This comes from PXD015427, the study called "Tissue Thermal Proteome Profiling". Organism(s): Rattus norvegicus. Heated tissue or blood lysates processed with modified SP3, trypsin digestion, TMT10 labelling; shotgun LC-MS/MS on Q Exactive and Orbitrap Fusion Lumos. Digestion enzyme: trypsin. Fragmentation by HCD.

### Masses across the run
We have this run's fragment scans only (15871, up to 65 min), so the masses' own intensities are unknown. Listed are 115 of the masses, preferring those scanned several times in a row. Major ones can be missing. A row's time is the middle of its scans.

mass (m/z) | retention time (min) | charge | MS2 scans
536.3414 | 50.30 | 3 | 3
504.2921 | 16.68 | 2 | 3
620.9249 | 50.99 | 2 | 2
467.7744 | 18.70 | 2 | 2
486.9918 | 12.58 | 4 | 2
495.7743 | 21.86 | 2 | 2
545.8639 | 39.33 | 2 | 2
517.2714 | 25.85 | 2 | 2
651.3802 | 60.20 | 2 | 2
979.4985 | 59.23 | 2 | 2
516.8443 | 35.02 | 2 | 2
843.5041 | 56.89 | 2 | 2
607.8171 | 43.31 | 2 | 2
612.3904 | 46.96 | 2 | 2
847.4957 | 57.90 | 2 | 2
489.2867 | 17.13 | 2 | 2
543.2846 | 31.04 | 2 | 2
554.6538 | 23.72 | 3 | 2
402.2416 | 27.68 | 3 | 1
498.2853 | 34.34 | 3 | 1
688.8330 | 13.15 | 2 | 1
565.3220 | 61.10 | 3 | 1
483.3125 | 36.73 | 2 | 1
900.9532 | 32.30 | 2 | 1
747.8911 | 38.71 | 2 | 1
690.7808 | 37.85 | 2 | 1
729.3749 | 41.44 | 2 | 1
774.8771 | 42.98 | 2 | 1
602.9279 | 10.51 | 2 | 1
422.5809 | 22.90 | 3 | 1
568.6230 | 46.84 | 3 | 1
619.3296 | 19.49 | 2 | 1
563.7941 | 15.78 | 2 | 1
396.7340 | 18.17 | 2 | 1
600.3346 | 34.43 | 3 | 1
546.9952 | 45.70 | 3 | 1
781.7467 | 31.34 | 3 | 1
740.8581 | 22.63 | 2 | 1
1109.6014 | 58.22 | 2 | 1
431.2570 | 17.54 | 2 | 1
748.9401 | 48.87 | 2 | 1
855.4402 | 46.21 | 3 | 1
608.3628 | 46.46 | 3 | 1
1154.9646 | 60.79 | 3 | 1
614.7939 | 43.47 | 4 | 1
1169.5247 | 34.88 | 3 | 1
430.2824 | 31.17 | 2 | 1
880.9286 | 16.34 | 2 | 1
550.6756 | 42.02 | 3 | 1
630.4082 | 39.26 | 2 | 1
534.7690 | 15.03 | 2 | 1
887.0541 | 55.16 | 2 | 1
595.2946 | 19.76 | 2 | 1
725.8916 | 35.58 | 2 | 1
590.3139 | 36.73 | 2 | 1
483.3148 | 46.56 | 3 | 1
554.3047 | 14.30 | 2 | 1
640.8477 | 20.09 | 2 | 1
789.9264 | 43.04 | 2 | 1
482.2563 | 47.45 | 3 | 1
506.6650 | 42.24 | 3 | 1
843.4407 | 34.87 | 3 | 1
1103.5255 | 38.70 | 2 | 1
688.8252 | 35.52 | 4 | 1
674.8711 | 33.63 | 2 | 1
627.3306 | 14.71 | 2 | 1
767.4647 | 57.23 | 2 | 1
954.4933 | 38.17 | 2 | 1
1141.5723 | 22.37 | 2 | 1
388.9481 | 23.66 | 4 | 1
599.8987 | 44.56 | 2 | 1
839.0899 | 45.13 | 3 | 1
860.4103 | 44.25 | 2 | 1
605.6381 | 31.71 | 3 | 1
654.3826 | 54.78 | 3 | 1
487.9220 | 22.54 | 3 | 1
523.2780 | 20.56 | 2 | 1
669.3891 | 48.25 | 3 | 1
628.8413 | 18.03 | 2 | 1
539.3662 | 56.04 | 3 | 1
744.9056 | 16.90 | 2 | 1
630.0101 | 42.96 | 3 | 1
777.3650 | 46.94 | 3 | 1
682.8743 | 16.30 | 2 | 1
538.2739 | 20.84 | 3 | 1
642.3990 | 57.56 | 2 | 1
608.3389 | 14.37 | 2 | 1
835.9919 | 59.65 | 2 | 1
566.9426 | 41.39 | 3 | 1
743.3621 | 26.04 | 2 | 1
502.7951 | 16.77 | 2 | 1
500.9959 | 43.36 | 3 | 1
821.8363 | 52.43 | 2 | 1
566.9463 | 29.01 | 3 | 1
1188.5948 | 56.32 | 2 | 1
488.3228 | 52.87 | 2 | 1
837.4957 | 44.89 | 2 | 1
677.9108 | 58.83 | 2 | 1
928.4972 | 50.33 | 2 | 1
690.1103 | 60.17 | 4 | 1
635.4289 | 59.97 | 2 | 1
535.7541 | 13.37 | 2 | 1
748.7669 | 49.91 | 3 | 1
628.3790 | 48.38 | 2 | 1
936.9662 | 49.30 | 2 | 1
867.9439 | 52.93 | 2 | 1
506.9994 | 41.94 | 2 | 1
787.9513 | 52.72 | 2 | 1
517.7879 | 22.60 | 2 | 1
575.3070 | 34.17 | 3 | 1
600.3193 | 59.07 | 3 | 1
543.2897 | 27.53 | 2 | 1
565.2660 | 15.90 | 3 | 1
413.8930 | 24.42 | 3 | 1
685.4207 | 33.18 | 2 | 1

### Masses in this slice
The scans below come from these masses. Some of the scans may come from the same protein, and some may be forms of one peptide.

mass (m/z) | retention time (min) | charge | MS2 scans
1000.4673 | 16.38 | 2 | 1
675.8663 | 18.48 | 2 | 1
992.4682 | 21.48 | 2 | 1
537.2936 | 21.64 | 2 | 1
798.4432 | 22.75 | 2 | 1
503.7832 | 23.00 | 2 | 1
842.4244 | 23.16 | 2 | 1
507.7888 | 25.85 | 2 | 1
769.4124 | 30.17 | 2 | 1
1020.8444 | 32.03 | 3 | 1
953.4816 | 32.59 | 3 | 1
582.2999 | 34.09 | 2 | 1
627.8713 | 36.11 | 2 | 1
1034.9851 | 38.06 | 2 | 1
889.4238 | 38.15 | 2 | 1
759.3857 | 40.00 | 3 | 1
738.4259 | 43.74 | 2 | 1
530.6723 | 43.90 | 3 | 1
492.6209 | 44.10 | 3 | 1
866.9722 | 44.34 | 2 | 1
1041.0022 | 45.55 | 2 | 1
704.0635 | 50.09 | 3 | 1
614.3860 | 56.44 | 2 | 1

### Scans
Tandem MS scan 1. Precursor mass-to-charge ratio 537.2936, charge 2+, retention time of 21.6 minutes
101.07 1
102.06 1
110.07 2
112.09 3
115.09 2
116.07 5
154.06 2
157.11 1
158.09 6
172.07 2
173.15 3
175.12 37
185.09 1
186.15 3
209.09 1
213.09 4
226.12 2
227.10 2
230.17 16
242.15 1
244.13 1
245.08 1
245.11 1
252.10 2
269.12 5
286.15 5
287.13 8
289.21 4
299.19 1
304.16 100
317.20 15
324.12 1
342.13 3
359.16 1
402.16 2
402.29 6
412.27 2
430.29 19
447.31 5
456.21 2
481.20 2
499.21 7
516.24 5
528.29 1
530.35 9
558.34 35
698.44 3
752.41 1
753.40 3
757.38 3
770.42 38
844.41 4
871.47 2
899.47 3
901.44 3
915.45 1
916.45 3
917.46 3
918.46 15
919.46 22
Ranking:
* (+229.16)-SLQPDER (almost certain, 98%)
Fragment annotation:
y2: 304.16
b5: 770.42
y1: 175.12
b3: 558.34
b2: 430.29
cleaved tag: 230.17
b1: 317.20
a3: 530.35
y2-NH3: 287.13
y4-NH3: 499.21
a2: 402.29
y1-NH3: 158.09
y2-H2O: 286.15
y4: 516.24
internal PD: 213.09
a1: 289.21
imm(R-NH3): 112.09
y6: 757.38
internal PDE: 342.13
b6: 899.47
b5-NH3: 753.40
internal QP: 226.12
b2-H2O: 412.27
a6: 871.47
y3-NH3: 402.16
y1-H2O: 157.11
imm(E): 102.06
prec-H2O++: 528.29
internal DE: 245.08
imm(Q): 101.07
internal LQ: 242.15
internal PD-CO: 185.09
b5-H2O: 752.41
internal PDE-H2O: 324.12

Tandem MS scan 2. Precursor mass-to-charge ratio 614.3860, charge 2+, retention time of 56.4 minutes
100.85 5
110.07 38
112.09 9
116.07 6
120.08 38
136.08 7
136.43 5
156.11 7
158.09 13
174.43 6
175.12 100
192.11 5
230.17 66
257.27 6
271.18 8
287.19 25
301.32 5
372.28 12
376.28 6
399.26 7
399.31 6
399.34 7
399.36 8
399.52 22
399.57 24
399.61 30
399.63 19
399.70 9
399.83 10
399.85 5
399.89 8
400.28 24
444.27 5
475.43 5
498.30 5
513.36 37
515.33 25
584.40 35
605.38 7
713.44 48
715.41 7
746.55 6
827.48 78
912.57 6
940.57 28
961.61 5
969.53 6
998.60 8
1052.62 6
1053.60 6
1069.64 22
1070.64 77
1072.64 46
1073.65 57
Ranking:
* (+229.16)-GLLAENLLR (almost certain, 99%)
Fragment annotation:
y1: 175.12
b6: 827.48
cleaved tag: 230.17
b5: 713.44
b3: 513.36
b4: 584.40
b7: 940.57
b1: 287.19
y4: 515.33
b2: 400.28
y1-NH3: 158.09
a2: 372.28
imm(R-NH3): 112.09
y2-NH3: 271.18
y6: 715.41
prec-H2O++: 605.38
a7: 912.57
y4-NH3: 498.30

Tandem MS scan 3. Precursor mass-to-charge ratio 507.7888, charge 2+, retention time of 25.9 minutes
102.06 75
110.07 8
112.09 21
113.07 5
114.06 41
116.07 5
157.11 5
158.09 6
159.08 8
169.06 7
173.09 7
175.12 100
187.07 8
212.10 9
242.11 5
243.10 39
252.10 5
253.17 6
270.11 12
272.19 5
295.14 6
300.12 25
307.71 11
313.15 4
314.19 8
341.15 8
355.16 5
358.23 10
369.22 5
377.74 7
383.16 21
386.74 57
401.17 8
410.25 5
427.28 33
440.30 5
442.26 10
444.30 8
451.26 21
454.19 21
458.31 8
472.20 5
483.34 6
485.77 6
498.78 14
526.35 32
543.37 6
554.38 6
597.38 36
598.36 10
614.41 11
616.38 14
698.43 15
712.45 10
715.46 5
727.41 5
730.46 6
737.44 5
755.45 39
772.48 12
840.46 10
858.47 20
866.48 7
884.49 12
Ranking:
* (+42.01)-EAGTRAVLR (more likely than not, 75%)
* something unlisted (less likely, 25%)
Fragment annotation:
y1: 175.12
imm(E): 102.06
y7++: 386.74
b2: 243.10
y7-NH3: 755.45
y5-NH3: 597.38
b3: 300.12
b4-H2O: 383.16
imm(R-NH3): 112.09
y6-NH3: 698.43
prec-H2O++: 498.78
y7: 772.48
y5++: 307.71
y5: 614.41
y6++: 358.23
b8: 840.46
b4: 401.17
y4: 458.31
internal GT: 159.08
y7-H2O++: 377.74
y1-NH3: 158.09
y6: 715.46
y1-H2O: 157.11
y4-H2O: 440.30

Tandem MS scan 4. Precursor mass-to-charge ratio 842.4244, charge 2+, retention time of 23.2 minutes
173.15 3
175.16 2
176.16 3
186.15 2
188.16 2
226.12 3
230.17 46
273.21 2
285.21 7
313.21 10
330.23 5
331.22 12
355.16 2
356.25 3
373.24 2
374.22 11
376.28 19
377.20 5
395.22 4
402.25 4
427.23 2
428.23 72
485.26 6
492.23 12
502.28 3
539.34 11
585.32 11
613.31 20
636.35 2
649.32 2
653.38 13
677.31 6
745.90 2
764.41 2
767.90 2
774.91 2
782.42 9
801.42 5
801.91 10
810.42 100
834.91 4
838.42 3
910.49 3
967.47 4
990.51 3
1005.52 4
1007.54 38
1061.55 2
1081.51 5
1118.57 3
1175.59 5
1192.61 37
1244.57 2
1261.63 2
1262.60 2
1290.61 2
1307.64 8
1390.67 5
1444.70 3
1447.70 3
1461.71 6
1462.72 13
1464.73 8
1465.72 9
Ranking:
* (+229.16)-M(+15.99)N(+0.98)GQPQENYK(+229.16) (almost certain, 99%)
Fragment annotation:
prec-CH4SO++: 810.42
b2-CH4SO: 428.23
cleaved tag: 230.17
y6: 1007.54
y8: 1192.61
b4-CH4SO: 613.31
y1: 376.28
y3: 653.38
b2: 492.23
y2: 539.34
y4: 782.42
y9: 1307.64
b3-CH4SO: 485.26
b4: 677.31
b1: 377.20
b8-CH4SO: 1081.51
y8-NH3: 1175.59
b7-CH4SO: 967.47
y5: 910.49
y7-NH3: 1118.57
b6-CH4SO: 838.42
y6-NH3: 990.51
b9-CH4SO: 1244.57
a4: 649.32
internal PQE: 355.16
y4-H2O: 764.41
y9-NH3: 1290.61
y3-NH3: 636.35

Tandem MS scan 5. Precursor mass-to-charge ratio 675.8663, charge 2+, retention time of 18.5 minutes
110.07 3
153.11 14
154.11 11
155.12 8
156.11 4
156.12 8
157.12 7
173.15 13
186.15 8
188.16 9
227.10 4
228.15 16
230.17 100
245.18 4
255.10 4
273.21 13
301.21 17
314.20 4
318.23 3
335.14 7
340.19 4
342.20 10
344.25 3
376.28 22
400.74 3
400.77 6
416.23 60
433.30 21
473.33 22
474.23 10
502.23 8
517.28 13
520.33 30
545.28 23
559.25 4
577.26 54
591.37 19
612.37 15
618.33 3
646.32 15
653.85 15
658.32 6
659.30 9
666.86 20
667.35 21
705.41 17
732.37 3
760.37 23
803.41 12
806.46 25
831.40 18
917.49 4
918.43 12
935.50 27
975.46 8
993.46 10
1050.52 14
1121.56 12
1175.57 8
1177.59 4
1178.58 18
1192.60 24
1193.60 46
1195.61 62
Ranking:
* (+229.16)-ADETNASGK(+229.16) (almost certain, 99%)
Fragment annotation:
cleaved tag: 230.17
b2: 416.23
y3: 520.33
y7: 935.50
y6: 806.46
b3: 545.28
b5: 760.37
y1: 376.28
prec-NH3++: 667.35
y2: 433.30
prec-H2O++: 666.86
y4: 591.37
b6: 831.40
b1: 301.21
y5: 705.41
b4: 646.32
y8: 1050.52
a3: 517.28
a1: 273.21
b7: 918.43
a6: 803.41
b8: 975.46
y7-H2O: 917.49
a5: 732.37
a4: 618.33

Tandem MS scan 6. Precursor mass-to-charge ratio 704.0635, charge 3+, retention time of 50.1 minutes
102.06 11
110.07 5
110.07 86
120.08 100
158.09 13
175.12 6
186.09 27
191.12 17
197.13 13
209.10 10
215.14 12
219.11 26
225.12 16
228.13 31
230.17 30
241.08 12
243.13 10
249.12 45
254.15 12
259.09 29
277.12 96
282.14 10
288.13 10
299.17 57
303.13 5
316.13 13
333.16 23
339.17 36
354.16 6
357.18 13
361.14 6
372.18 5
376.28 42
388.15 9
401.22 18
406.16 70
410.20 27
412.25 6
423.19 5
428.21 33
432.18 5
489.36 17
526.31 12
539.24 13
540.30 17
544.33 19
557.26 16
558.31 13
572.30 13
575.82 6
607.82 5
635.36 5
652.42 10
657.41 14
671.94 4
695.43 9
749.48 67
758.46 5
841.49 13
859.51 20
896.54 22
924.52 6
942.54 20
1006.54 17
Ranking:
* (+229.16)-NTVLTTM(+15.99)HAFPYIK(+229.16) (almost certain, 99%)
Fragment annotation:
imm(F): 120.08
imm(H): 110.07
y4: 749.48
y1: 376.28
cleaved tag: 230.17
y5: 896.54
b6: 859.51
b7-CH4SO: 942.54
b3: 544.33
b7: 1006.54
y2: 489.36
b4: 657.41
b8++: 572.30
b6-H2O: 841.49
y3: 652.42
b5: 758.46
b9++: 607.82

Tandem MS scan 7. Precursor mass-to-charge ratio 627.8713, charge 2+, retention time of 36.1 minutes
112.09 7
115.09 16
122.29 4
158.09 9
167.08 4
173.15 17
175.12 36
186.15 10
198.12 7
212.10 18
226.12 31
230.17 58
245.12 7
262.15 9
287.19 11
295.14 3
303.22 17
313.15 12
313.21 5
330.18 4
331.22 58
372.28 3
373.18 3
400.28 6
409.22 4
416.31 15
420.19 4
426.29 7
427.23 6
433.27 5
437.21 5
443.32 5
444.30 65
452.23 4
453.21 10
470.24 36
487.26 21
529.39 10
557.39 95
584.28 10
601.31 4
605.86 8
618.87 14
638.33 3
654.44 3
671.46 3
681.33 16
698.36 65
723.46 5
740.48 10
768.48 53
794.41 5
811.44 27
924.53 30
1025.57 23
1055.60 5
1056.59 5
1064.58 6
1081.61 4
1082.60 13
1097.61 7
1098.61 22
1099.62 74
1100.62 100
Ranking:
* (+229.16)-TILPNPQSR (almost certain, 99%)
Fragment annotation:
b3: 557.39
b2: 444.30
y6: 698.36
cleaved tag: 230.17
b1: 331.22
b5: 768.48
y1: 175.12
y4-NH3: 470.24
internal PQ: 226.12
y8: 924.53
y7: 811.44
y4: 487.26
internal PN: 212.10
a1: 303.22
y6-NH3: 681.33
a2: 416.31
prec-H2O++: 618.87
internal PQS: 313.15
y5-NH3: 584.28
a5: 740.48
a3: 529.39
y1-NH3: 158.09
y2: 262.15
y2-NH3: 245.12
internal PQ-CO: 198.12
imm(R-NH3): 112.09
b2-H2O: 426.29
internal PNPQ: 437.21
y7-NH3: 794.41
y5: 601.31
internal PQS-H2O: 295.14
y3-NH3: 373.18
b4: 654.44

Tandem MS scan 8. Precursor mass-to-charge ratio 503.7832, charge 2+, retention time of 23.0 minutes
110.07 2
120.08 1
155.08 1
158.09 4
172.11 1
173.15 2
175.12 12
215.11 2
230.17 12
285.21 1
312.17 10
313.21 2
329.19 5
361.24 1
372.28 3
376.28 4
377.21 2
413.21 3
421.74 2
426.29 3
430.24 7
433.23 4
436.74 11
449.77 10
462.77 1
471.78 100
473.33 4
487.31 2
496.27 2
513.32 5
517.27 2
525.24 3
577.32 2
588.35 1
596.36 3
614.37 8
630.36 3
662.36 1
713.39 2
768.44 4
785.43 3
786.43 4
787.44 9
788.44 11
Ranking:
* (+229.16)-M(+15.99)LSTPGR (almost certain, 99%)
Fragment annotation:
prec-CH4SO++: 471.78
cleaved tag: 230.17
y1: 175.12
y3-NH3: 312.17
b4-CH4SO: 614.37
y4: 430.24
b3-CH4SO: 513.32
y3: 329.19
y1-NH3: 158.09
b6-CH4SO: 768.44
y6: 630.36
y4-NH3: 413.21
b2-CH4SO: 426.29
y5: 517.27
b1: 377.21
b3: 577.32
y2-NH3: 215.11

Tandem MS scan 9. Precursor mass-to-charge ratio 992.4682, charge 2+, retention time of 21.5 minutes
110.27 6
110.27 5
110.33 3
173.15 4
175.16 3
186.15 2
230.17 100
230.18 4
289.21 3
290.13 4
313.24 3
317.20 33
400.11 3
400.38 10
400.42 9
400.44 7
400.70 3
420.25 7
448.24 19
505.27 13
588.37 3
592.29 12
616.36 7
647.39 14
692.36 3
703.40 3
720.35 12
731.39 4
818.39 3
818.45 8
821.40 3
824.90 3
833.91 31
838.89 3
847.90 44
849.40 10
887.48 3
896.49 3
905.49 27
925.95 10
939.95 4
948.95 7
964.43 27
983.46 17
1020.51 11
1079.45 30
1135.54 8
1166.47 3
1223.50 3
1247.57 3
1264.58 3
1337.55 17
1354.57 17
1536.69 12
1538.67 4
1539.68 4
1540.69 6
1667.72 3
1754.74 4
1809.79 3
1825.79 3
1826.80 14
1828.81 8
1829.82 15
Ranking:
* (+229.16)-SMGSQEDDSGNK(+229.16)PSS (almost certain, 99%)
Fragment annotation:
cleaved tag: 230.17
b12++: 847.90
b1: 317.20
b8: 1079.45
b7: 964.43
y7: 905.49
b2: 448.24
b11: 1337.55
prec-H2O++: 983.46
y4: 647.39
b3: 505.27
b5: 720.35
y13: 1536.69
b4: 592.29
y8: 1020.51
b6: 849.40
y6: 818.45
y9: 1135.54
a2: 420.25
internal SGNK(+229.16): 616.36
b14++: 939.95
y3: 290.13
a1: 289.21
b9: 1166.47
b10: 1223.50
y10: 1264.58
a5: 692.36
y7-H2O: 887.48
y14: 1667.72
a6: 821.40
b12-H2O++: 838.89

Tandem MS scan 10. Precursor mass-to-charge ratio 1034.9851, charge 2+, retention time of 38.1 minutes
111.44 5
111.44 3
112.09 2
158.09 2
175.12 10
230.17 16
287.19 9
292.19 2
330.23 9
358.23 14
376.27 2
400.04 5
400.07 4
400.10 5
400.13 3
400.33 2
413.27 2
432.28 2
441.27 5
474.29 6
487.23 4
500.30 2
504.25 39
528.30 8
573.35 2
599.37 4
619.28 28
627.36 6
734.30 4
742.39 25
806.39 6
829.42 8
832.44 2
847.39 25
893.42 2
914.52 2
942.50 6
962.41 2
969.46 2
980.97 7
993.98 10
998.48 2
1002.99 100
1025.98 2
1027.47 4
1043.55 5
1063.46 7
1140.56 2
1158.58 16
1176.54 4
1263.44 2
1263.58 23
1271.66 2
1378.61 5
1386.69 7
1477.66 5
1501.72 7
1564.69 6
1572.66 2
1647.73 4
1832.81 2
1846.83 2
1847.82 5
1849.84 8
Ranking:
* (+229.16)-GAM(+15.99)SVDSITDLDDNQSR (almost certain, 99%)
Fragment annotation:
prec-CH4SO++: 1002.99
y4: 504.25
y5: 619.28
y7: 847.39
b6-CH4SO: 742.39
y11: 1263.58
cleaved tag: 230.17
b10-CH4SO: 1158.58
b2: 358.23
y1: 175.12
a2: 330.23
b1: 287.19
b4-CH4SO: 528.30
b7-CH4SO: 829.42
b13-CH4SO: 1501.72
y9: 1063.46
b12-CH4SO: 1386.69
b8-CH4SO: 942.50
y14: 1564.69
b5-CH4SO: 627.36
b6: 806.39
b3-CH4SO: 441.27
y13: 1477.66
y12: 1378.61
b9-CH4SO: 1043.55
y4-NH3: 487.23
y15-CH4SO: 1647.73
y10: 1176.54
y6: 734.30
y8: 962.41
b11-CH4SO: 1271.66
imm(R-NH3): 112.09
prec-H2O++: 1025.98
b7: 893.42
y1-NH3: 158.09

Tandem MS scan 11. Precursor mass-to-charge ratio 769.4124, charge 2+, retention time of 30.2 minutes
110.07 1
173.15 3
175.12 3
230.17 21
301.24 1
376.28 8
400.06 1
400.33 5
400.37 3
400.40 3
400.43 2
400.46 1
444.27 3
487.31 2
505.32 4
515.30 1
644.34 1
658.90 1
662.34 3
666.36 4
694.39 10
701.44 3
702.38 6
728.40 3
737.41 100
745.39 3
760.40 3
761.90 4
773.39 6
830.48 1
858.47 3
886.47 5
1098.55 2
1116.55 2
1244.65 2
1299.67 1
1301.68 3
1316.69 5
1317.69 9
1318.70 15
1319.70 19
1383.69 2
Ranking: no reliable match

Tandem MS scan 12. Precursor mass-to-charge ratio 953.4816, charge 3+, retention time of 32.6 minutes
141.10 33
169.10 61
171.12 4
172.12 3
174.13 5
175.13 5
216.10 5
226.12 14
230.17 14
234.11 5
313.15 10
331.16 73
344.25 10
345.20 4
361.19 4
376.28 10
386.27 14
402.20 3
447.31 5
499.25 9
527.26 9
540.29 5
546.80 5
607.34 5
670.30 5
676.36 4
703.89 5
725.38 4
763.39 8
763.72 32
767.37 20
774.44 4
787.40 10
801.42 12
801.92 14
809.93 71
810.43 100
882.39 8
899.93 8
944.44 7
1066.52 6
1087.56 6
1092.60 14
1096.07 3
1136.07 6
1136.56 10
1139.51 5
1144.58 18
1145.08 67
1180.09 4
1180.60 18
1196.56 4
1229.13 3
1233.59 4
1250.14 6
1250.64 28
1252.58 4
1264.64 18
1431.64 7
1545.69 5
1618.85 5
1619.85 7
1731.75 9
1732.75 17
Ranking:
* (+229.16)-RPAAPSAPDSARPDPGASLEDAPAPAGS selected as M+1 (highly likely, 90%)
Fragment annotation:
b14++ iso1: 810.43
y4: 331.16
b14++: 809.93
b21++ iso1: 1145.08
b22++ iso1: 1180.60
b21++: 1144.58
cleaved tag: 230.17
b1: 386.27
b14-NH3++ iso1: 801.92
internal PGA: 226.12
b9: 1092.60
b14-NH3++: 801.42
y4-H2O: 313.15
b21-NH3++ iso1: 1136.56
y6: 499.25
internal PDSAR: 527.26
b14 iso1: 1619.85
b21-NH3++: 1136.07
y3: 234.11
y3-H2O: 216.10
b9++: 546.80
b12++: 703.89
b14: 1618.85
b22++: 1180.09
y5: 402.20

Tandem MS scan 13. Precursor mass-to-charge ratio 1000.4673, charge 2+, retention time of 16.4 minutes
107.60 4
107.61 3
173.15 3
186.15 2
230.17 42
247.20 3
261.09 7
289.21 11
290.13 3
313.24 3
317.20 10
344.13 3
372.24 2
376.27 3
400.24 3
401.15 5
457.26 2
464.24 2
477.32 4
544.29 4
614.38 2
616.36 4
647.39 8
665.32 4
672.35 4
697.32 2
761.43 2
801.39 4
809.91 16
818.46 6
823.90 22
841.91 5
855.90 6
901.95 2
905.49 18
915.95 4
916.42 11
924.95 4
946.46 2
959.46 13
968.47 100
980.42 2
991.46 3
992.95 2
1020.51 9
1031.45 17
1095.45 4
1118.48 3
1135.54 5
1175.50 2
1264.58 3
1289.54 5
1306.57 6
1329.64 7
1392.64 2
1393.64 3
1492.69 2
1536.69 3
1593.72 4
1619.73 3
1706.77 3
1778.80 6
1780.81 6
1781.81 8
Compared with scan 9, this peptide measures about 16.00 Da heavier. Recurring here: scan 9's y3, y4, y6, y7, y8, y9, y10 and y13. Moved by the same mass, divided by the ion's charge: that scan's b2 to 464.24, b7 to 980.42, b8 to 1095.45, b12++ to 855.90.
Ranking:
* (+229.16)-SM(+15.99)GSQEDDSGNK(+229.16)PSS (almost certain, 99%)
Fragment annotation:
prec-CH4SO++: 968.47
cleaved tag: 230.17
y7: 905.49
b8-CH4SO: 1031.45
b7-CH4SO: 916.42
a1: 289.21
b1: 317.20
y8: 1020.51
y4: 647.39
b12++: 855.90
y6: 818.46
b11-CH4SO: 1289.54
y9: 1135.54
b6-CH4SO: 801.39
b5-CH4SO: 672.35
b8: 1095.45
internal SGNK(+229.16): 616.36
b4-CH4SO: 544.29
y13: 1536.69
y3: 290.13
b2-CH4SO: 400.24
prec-H2O++: 991.46
y10: 1264.58
y14-CH4SO: 1619.73
y11 iso1: 1393.64
b9-CH4SO: 1118.48
b2: 464.24
b3-CH4SO: 457.26
b7: 980.42
b10-CH4SO: 1175.50
y5: 761.43
y11: 1392.64

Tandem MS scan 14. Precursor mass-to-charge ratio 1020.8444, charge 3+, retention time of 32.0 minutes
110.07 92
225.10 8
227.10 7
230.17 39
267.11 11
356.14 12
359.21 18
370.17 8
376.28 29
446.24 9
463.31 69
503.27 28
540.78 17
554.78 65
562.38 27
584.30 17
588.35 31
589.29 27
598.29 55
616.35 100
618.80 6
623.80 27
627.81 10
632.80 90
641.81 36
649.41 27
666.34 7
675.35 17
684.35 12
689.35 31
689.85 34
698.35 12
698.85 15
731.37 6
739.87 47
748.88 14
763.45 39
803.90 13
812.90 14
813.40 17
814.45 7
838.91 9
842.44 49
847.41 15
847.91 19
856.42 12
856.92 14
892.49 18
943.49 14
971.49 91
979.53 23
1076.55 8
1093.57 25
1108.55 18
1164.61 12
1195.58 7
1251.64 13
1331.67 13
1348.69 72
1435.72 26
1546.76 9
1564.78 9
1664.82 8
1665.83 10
Ranking:
* (+229.16)-ESGLPEEHSSLTQSPSANSENSVSK(+229.16) selected as M+1 (almost certain, 99%)
Fragment annotation:
b4: 616.35
imm(H): 110.07
b7: 971.49
b10-H2O++: 632.80
y11: 1348.69
y2: 463.31
b8++: 554.78
b9++: 598.29
b6: 842.44
b12-H2O++: 739.87
y5: 763.45
cleaved tag: 230.17
b10++: 641.81
b11-H2O++ iso1: 689.85
b11-H2O++: 689.35
a4: 588.35
y1: 376.28
b3: 503.27
b9-H2O++: 589.29
y4: 649.41
y3: 562.38
y12: 1435.72
y8: 1093.57
y7: 979.53
b14-H2O++ iso1: 847.91
b8: 1108.55
b1: 359.21
y6: 892.49
b13++ iso1: 813.40
b14-H2O++: 847.41
b11++ iso1: 698.85
b13++: 812.90
b14++ iso1: 856.92
a7: 943.49
b12++: 748.88
y10: 1251.64
y11-NH3: 1331.67
b13-H2O++: 803.90
y9: 1164.61
b11++: 698.35
internal PEE: 356.14
b14++: 856.42
internal EH: 267.11
y14 iso1: 1665.83
b2: 446.24
y13-NH3: 1546.76
y8-NH3: 1076.55
internal PSAN: 370.17
y14: 1664.82
internal HS: 225.10
internal PE: 227.10
b9: 1195.58
y11-NH3++: 666.34
a6: 814.45

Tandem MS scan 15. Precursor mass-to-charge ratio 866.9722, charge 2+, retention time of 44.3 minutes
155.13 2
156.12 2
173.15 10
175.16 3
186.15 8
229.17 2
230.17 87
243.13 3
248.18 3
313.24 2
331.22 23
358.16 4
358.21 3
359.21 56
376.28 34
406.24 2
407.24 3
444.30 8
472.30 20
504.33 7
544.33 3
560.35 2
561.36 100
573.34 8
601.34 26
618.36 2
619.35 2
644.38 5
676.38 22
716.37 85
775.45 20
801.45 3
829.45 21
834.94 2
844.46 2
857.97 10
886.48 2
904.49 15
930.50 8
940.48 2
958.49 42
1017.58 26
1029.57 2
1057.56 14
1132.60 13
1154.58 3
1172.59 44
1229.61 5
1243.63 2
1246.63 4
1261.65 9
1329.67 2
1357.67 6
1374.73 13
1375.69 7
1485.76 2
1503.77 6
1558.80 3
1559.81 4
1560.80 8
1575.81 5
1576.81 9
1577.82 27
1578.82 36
Ranking:
* (+229.16)-ELEDLEVDGQK(+229.16) (almost certain, 99%)
Fragment annotation:
y3: 561.36
cleaved tag: 230.17
b4: 716.37
b1: 359.21
b8: 1172.59
b6: 958.49
y1: 376.28
y7: 1017.58
b3: 601.34
a1: 331.22
y4: 676.38
b5: 829.45
b2: 472.30
y5: 775.45
y6: 904.49
b7: 1057.56
y8: 1132.60
y10: 1374.73
prec-H2O++: 857.97
y9: 1261.65
a6: 930.50
a3: 573.34
a2: 444.30
y2: 504.33
b10: 1357.67
b9: 1229.61
internal LED: 358.16
y3-NH3: 544.33
a5: 801.45
internal LE: 243.13
b8-H2O: 1154.58
a10: 1329.67
b6-H2O: 940.48
y6-H2O: 886.48
a7: 1029.57
y9-H2O: 1243.63

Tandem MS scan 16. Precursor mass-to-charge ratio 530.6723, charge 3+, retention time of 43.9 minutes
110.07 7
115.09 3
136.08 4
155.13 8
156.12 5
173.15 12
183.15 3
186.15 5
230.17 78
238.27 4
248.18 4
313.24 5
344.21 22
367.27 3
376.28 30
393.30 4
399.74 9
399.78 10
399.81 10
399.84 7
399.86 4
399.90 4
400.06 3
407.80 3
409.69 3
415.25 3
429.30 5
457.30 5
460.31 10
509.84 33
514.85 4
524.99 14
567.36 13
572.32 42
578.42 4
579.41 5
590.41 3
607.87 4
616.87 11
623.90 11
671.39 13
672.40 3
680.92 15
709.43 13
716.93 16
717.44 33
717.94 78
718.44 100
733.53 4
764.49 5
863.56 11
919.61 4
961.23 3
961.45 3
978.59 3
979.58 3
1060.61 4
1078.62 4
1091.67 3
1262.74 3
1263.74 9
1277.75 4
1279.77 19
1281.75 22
Ranking:
* (+229.16)-NIDVWK(+229.16)K(+229.16) (almost certain, 99%)
Fragment annotation:
cleaved tag: 230.17
b3: 572.32
y4++: 509.84
y1: 376.28
b1: 344.21
prec-NH3+++: 524.99
b4: 671.39
y5++: 567.36
y6++: 623.90
y3++: 460.31
b2: 457.30
a2: 429.30
b6++: 607.87
y2: 733.53
y3: 919.61
y2++: 367.27

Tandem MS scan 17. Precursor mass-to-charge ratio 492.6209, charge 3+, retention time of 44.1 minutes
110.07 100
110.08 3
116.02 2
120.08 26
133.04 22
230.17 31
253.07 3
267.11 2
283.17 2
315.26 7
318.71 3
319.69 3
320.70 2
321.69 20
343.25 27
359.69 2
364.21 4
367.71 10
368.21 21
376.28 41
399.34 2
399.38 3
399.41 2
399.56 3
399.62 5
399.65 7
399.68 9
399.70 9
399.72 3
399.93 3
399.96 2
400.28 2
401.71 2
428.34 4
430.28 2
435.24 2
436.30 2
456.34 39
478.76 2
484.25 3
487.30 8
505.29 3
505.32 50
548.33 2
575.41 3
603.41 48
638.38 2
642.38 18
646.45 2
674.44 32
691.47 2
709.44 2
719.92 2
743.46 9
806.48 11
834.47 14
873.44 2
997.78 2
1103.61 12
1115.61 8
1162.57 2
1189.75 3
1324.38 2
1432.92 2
Ranking:
* (+229.16)-LIFAC(+57.02)HEK(+229.16) (almost certain, 99%)
Fragment annotation:
imm(H): 110.07
y2: 505.32
b3: 603.41
y1: 376.28
b2: 456.34
b4: 674.44
cleaved tag: 230.17
b1: 343.25
imm(F): 120.08
imm(C(cam)): 133.04
y3++: 321.69
y3: 642.38
b5: 834.47
a5: 806.48
y2-H2O: 487.30
a1: 315.26
a2: 428.34
a3: 575.41
a4: 646.45
y4++: 401.71
internal HE: 267.11
y5: 873.44

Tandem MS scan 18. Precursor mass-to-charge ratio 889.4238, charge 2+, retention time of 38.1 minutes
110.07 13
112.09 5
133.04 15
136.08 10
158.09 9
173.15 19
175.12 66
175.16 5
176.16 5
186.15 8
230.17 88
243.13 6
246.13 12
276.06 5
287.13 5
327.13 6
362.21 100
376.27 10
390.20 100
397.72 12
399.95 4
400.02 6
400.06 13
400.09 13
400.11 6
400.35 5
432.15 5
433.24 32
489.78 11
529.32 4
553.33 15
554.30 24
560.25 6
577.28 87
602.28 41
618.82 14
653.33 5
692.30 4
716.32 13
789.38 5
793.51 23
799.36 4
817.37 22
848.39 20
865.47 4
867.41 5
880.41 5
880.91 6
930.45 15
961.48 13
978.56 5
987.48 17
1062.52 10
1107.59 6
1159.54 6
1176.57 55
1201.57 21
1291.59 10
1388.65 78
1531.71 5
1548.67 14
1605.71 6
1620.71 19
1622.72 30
Ranking:
* (+229.16)-C(+57.02)PDNTLGVDC(+57.02)IER (almost certain, 99%)
Fragment annotation:
b1: 390.20
a1: 362.21
cleaved tag: 230.17
y4: 577.28
y12: 1388.65
y1: 175.12
y10: 1176.57
b3: 602.28
b5: 817.37
b9: 1201.57
y7: 848.39
b7: 987.48
imm(C(cam)): 133.04
b6: 930.45
y8: 961.48
b4: 716.32
y11: 1291.59
y9: 1062.52
y1-NH3: 158.09
internal IE: 243.13
internal PDN: 327.13
y10-NH3: 1159.54
prec-NH3++: 880.91
y4-NH3: 560.25
y2-NH3: 287.13
imm(R-NH3): 112.09
a5: 789.38
prec-H2O++: 880.41
internal DC(+57.02): 276.06
internal GVDC(+57.02): 432.15
b5-H2O: 799.36
y5: 692.30

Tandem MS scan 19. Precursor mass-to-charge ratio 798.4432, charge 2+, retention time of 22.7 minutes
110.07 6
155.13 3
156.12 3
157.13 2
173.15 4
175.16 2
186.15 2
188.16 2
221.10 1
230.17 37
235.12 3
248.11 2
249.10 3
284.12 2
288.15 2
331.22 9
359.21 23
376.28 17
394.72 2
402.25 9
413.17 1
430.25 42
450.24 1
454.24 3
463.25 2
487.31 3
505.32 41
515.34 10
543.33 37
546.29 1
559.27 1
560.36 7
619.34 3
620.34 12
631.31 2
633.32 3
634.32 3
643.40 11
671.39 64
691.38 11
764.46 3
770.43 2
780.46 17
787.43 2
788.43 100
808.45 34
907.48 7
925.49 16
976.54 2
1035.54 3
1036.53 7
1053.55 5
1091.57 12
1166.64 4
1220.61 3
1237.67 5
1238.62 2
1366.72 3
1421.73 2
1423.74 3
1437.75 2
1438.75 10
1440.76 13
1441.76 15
Ranking:
* (+229.16)-EAIQHPADEK(+229.16) (almost certain, 99%)
Fragment annotation:
y5: 788.43
b4: 671.39
b2: 430.25
y2: 505.32
b3: 543.33
cleaved tag: 230.17
b5: 808.45
b1: 359.21
a5: 780.46
y1: 376.28
y6: 925.49
y3: 620.34
b8: 1091.57
a4: 643.40
y4: 691.38
a3: 515.34
a2: 402.25
a1: 331.22
y7-NH3: 1036.53
y6-H2O: 907.48
imm(H): 110.07
y9: 1237.67
y7: 1053.55
y8: 1166.64
y7-H2O: 1035.54
y6-H2O++: 454.24
y2-H2O: 487.31
b9: 1220.61
y9++: 619.34
internal HP: 235.12
y5-H2O: 770.43
b7: 976.54
y5++: 394.72
internal PAD: 284.12
y6++: 463.25
internal PADE: 413.17
internal AIQH: 450.24
b8++: 546.29

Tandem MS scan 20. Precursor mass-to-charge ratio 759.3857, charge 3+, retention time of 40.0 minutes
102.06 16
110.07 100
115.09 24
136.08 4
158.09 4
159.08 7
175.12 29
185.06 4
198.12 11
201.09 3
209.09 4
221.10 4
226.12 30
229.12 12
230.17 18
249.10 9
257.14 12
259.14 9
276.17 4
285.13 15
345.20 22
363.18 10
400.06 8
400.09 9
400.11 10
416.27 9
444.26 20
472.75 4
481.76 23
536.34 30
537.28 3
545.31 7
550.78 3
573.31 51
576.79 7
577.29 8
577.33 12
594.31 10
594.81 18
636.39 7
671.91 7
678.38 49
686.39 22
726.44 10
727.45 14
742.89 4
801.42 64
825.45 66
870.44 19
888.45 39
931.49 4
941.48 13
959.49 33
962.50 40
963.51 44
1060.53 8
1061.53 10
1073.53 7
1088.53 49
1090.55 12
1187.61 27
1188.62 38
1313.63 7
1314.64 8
Ranking:
* (+229.16)-DVELDSAEPQHFTTTVTR selected as M+1 (almost certain, 99%)
Fragment annotation:
imm(H): 110.07
y7: 825.45
b5: 801.42
b3: 573.31
y6: 678.38
b8: 1088.53
y8 iso1: 963.51
y8: 962.50
b6: 888.45
y10 iso1: 1188.62
b7: 959.49
internal PQ: 226.12
y1: 175.12
y10: 1187.61
y8++: 481.76
b1: 345.20
b4: 686.39
b2: 444.26
b6-H2O: 870.44
cleaved tag: 230.17
y10++ iso1: 594.81
imm(E): 102.06
internal HF: 285.13
b7-H2O: 941.48
y9: 1090.55
internal VE: 229.12
internal HF-CO: 257.14
y5: 577.33
internal PQ-CO: 198.12
internal PQH: 363.18
y10++: 594.31
y2-NH3: 259.14
a2: 416.27
b10 iso1: 1314.64
b10: 1313.63
a3: 545.31
internal SA: 159.08
y9-NH3: 1073.53
a7: 931.49
y1-NH3: 158.09
y8-H2O++: 472.75
y2: 276.17
internal AE: 201.09

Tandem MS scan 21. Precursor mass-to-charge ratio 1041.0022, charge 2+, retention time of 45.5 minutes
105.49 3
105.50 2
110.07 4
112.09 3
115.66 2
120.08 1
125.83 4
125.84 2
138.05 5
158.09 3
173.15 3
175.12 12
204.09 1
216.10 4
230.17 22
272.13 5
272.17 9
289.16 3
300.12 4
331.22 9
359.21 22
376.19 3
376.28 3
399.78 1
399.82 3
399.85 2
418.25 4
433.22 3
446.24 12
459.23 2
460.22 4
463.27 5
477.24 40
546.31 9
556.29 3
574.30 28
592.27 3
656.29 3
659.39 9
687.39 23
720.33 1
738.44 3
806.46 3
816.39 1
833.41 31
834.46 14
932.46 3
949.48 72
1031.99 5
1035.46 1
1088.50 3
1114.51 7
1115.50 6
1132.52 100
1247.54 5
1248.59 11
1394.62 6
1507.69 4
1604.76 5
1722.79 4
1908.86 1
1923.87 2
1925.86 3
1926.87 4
Ranking:
* (+229.16)-ESQLFDPSDLQDTSNR (almost certain, 99%)
Fragment annotation:
y10: 1132.52
b6: 949.48
y4: 477.24
y7: 833.41
b3: 574.30
b4: 687.39
cleaved tag: 230.17
b1: 359.21
b5: 834.46
y1: 175.12
b2: 446.24
b9: 1248.59
a4: 659.39
a1: 331.22
a3: 546.31
y10-H2O: 1114.51
y12: 1394.62
y10-NH3: 1115.50
b12: 1604.76
prec-H2O++: 1031.99
y11: 1247.54
y2-NH3: 272.13
y15: 1722.79
internal DPS: 300.12
a2: 418.25
y13: 1507.69
internal SQ: 216.10
y4-NH3: 460.22
y5: 592.27
a5: 806.46
y3: 376.19
b6-NH3: 932.46
internal PSDLQD: 656.29
y1-NH3: 158.09
b3-H2O: 556.29
y2: 289.16
imm(R-NH3): 112.09
y4-H2O: 459.23
imm(F): 120.08
y9: 1035.46
y6: 720.33
y7-NH3: 816.39

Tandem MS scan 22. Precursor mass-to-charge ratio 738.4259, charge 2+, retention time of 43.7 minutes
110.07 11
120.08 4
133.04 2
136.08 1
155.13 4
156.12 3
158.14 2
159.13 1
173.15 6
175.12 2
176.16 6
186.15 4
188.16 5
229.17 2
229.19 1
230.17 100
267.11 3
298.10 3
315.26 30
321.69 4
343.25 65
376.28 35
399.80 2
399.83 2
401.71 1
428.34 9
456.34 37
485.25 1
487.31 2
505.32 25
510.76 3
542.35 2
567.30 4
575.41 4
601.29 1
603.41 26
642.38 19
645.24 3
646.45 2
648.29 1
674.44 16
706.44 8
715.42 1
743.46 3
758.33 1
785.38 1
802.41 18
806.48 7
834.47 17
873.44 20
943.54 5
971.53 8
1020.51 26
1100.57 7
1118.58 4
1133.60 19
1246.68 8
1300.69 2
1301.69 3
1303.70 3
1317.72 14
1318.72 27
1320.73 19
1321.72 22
The same neutral mass as scan 17, in a different charge state and at about the same time. Recurring here: scan 17's b3, b4, b5, y1, y2, y3, y4++ and y5.
Ranking:
* (+229.16)-LIFAC(+57.02)HEK(+229.16) (almost certain, 99%)
Fragment annotation:
cleaved tag: 230.17
b1: 343.25
b2: 456.34
y1: 376.28
a1: 315.26
b3: 603.41
y6: 1020.51
y2: 505.32
y5: 873.44
y7: 1133.60
y3: 642.38
y4: 802.41
b5: 834.47
b4: 674.44
imm(H): 110.07
a2: 428.34
b6: 971.53
b7: 1100.57
a5: 806.48
a6: 943.54
a3: 575.41
imm(F): 120.08
y7++: 567.30
internal HE: 267.11
internal C(+57.02)H: 298.10
y6++: 510.76
imm(C(cam)): 133.04
a4: 646.45
y2-H2O: 487.31
y4++: 401.71
y4-NH3: 785.38

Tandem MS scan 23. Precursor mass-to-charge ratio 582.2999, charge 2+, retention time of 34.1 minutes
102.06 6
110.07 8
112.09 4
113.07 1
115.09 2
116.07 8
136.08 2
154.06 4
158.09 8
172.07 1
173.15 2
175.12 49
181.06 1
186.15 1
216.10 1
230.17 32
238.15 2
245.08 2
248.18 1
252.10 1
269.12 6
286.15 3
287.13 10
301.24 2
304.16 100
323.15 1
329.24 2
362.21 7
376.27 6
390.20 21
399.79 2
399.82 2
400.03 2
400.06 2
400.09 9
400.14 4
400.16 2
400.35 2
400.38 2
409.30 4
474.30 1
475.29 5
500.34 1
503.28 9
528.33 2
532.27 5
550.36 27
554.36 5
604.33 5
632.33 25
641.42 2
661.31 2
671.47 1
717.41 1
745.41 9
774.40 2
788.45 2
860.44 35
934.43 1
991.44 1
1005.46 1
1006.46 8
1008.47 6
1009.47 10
Ranking:
* (+229.16)-C(+57.02)IELDER (almost certain, 99%)
Fragment annotation:
y2: 304.16
y1: 175.12
b5: 860.44
cleaved tag: 230.17
b3: 632.33
b1: 390.20
y2-NH3: 287.13
b2: 503.28
b4: 745.41
y1-NH3: 158.09
a1: 362.21
imm(E): 102.06
y4: 532.27
a2: 475.29
a3: 604.33
imm(R-NH3): 112.09
y2-H2O: 286.15
y6: 774.40
y5: 661.31
internal DE: 245.08
a4: 717.41

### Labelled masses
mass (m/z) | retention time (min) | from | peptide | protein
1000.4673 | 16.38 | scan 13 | (+229.16)-SM(+15.99)GSQEDDSGNK(+229.16)PSS | Cops3
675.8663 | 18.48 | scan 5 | (+229.16)-ADETNASGK(+229.16) | Cux1
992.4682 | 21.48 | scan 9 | (+229.16)-SMGSQEDDSGNK(+229.16)PSS | Cops3
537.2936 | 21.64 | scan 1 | (+229.16)-SLQPDER | Dock8
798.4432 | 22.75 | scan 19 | (+229.16)-EAIQHPADEK(+229.16) | Cyrib
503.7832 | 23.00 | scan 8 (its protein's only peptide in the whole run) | (+229.16)-M(+15.99)LSTPGR | Tbc1d1 (rests on one peptide)
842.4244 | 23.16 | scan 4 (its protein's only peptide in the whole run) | (+229.16)-M(+15.99)N(+0.98)GQPQENYK(+229.16) | Igg-2a (or a close relative) (rests on one peptide)
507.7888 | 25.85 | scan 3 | (+42.01)-EAGTRAVLR (uncertain) | -
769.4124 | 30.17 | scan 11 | unknown | -
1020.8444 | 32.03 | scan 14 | (+229.16)-ESGLPEEHSSLTQSPSANSENSVSK(+229.16) selected as M+1 | Limch1
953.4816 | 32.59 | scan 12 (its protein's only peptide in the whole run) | (+229.16)-RPAAPSAPDSARPDPGASLEDAPAPAGS selected as M+1 | Tmem259 (rests on one peptide)
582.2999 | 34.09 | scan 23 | (+229.16)-C(+57.02)IELDER | Cops3
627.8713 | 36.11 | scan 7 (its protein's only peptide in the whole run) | (+229.16)-TILPNPQSR | Ptpn7 (rests on one peptide)
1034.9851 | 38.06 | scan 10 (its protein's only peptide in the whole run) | (+229.16)-GAM(+15.99)SVDSITDLDDNQSR | Arhgap6 (rests on one peptide)
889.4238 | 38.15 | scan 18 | (+229.16)-C(+57.02)PDNTLGVDC(+57.02)IER | Nid1
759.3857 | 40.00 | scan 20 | (+229.16)-DVELDSAEPQHFTTTVTR selected as M+1 | Limch1
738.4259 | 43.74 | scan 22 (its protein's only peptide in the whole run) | (+229.16)-LIFAC(+57.02)HEK(+229.16) | S100a9 (rests on one peptide)
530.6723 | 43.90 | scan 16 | (+229.16)-NIDVWK(+229.16)K(+229.16) | Nsun2
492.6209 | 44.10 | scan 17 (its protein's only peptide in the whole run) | (+229.16)-LIFAC(+57.02)HEK(+229.16) | S100a9 (rests on one peptide)
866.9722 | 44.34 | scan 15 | (+229.16)-ELEDLEVDGQK(+229.16) | Nsun2
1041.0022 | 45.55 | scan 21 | (+229.16)-ESQLFDPSDLQDTSNR | Limch1
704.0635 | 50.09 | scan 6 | (+229.16)-NTVLTTM(+15.99)HAFPYIK(+229.16) | Dock8
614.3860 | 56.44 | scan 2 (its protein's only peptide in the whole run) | (+229.16)-GLLAENLLR | Dpep1 (rests on one peptide)

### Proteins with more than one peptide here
- Scans 1 and 6: 2 peptides of Dedicator of cytokinesis 8 (Dock8, A0A8I6A829). These scans cover residues 207-213 and 1919-1932 of its 2102 residues.
- Scans 9, 13 and 23: 2 peptides of COP9 signalosome complex subunit 3 (Cops3, Q68FW9). These scans cover residues 383-389 and 407-421 of its 423 residues.
- Scans 14, 20 and 21: 3 peptides of LIM and calponin homology domains 1 (Limch1, A0A8I5XVC5). These scans cover residues 96-111, 1103-1120 and 1363-1387 of its 1561 residues.
- Scans 15 and 16: 2 peptides of tRNA (cytosine(34)-C(5))-methyltransferase (Nsun2, D4A3S8). These scans cover residues 126-136 and 305-311 of its 782 residues.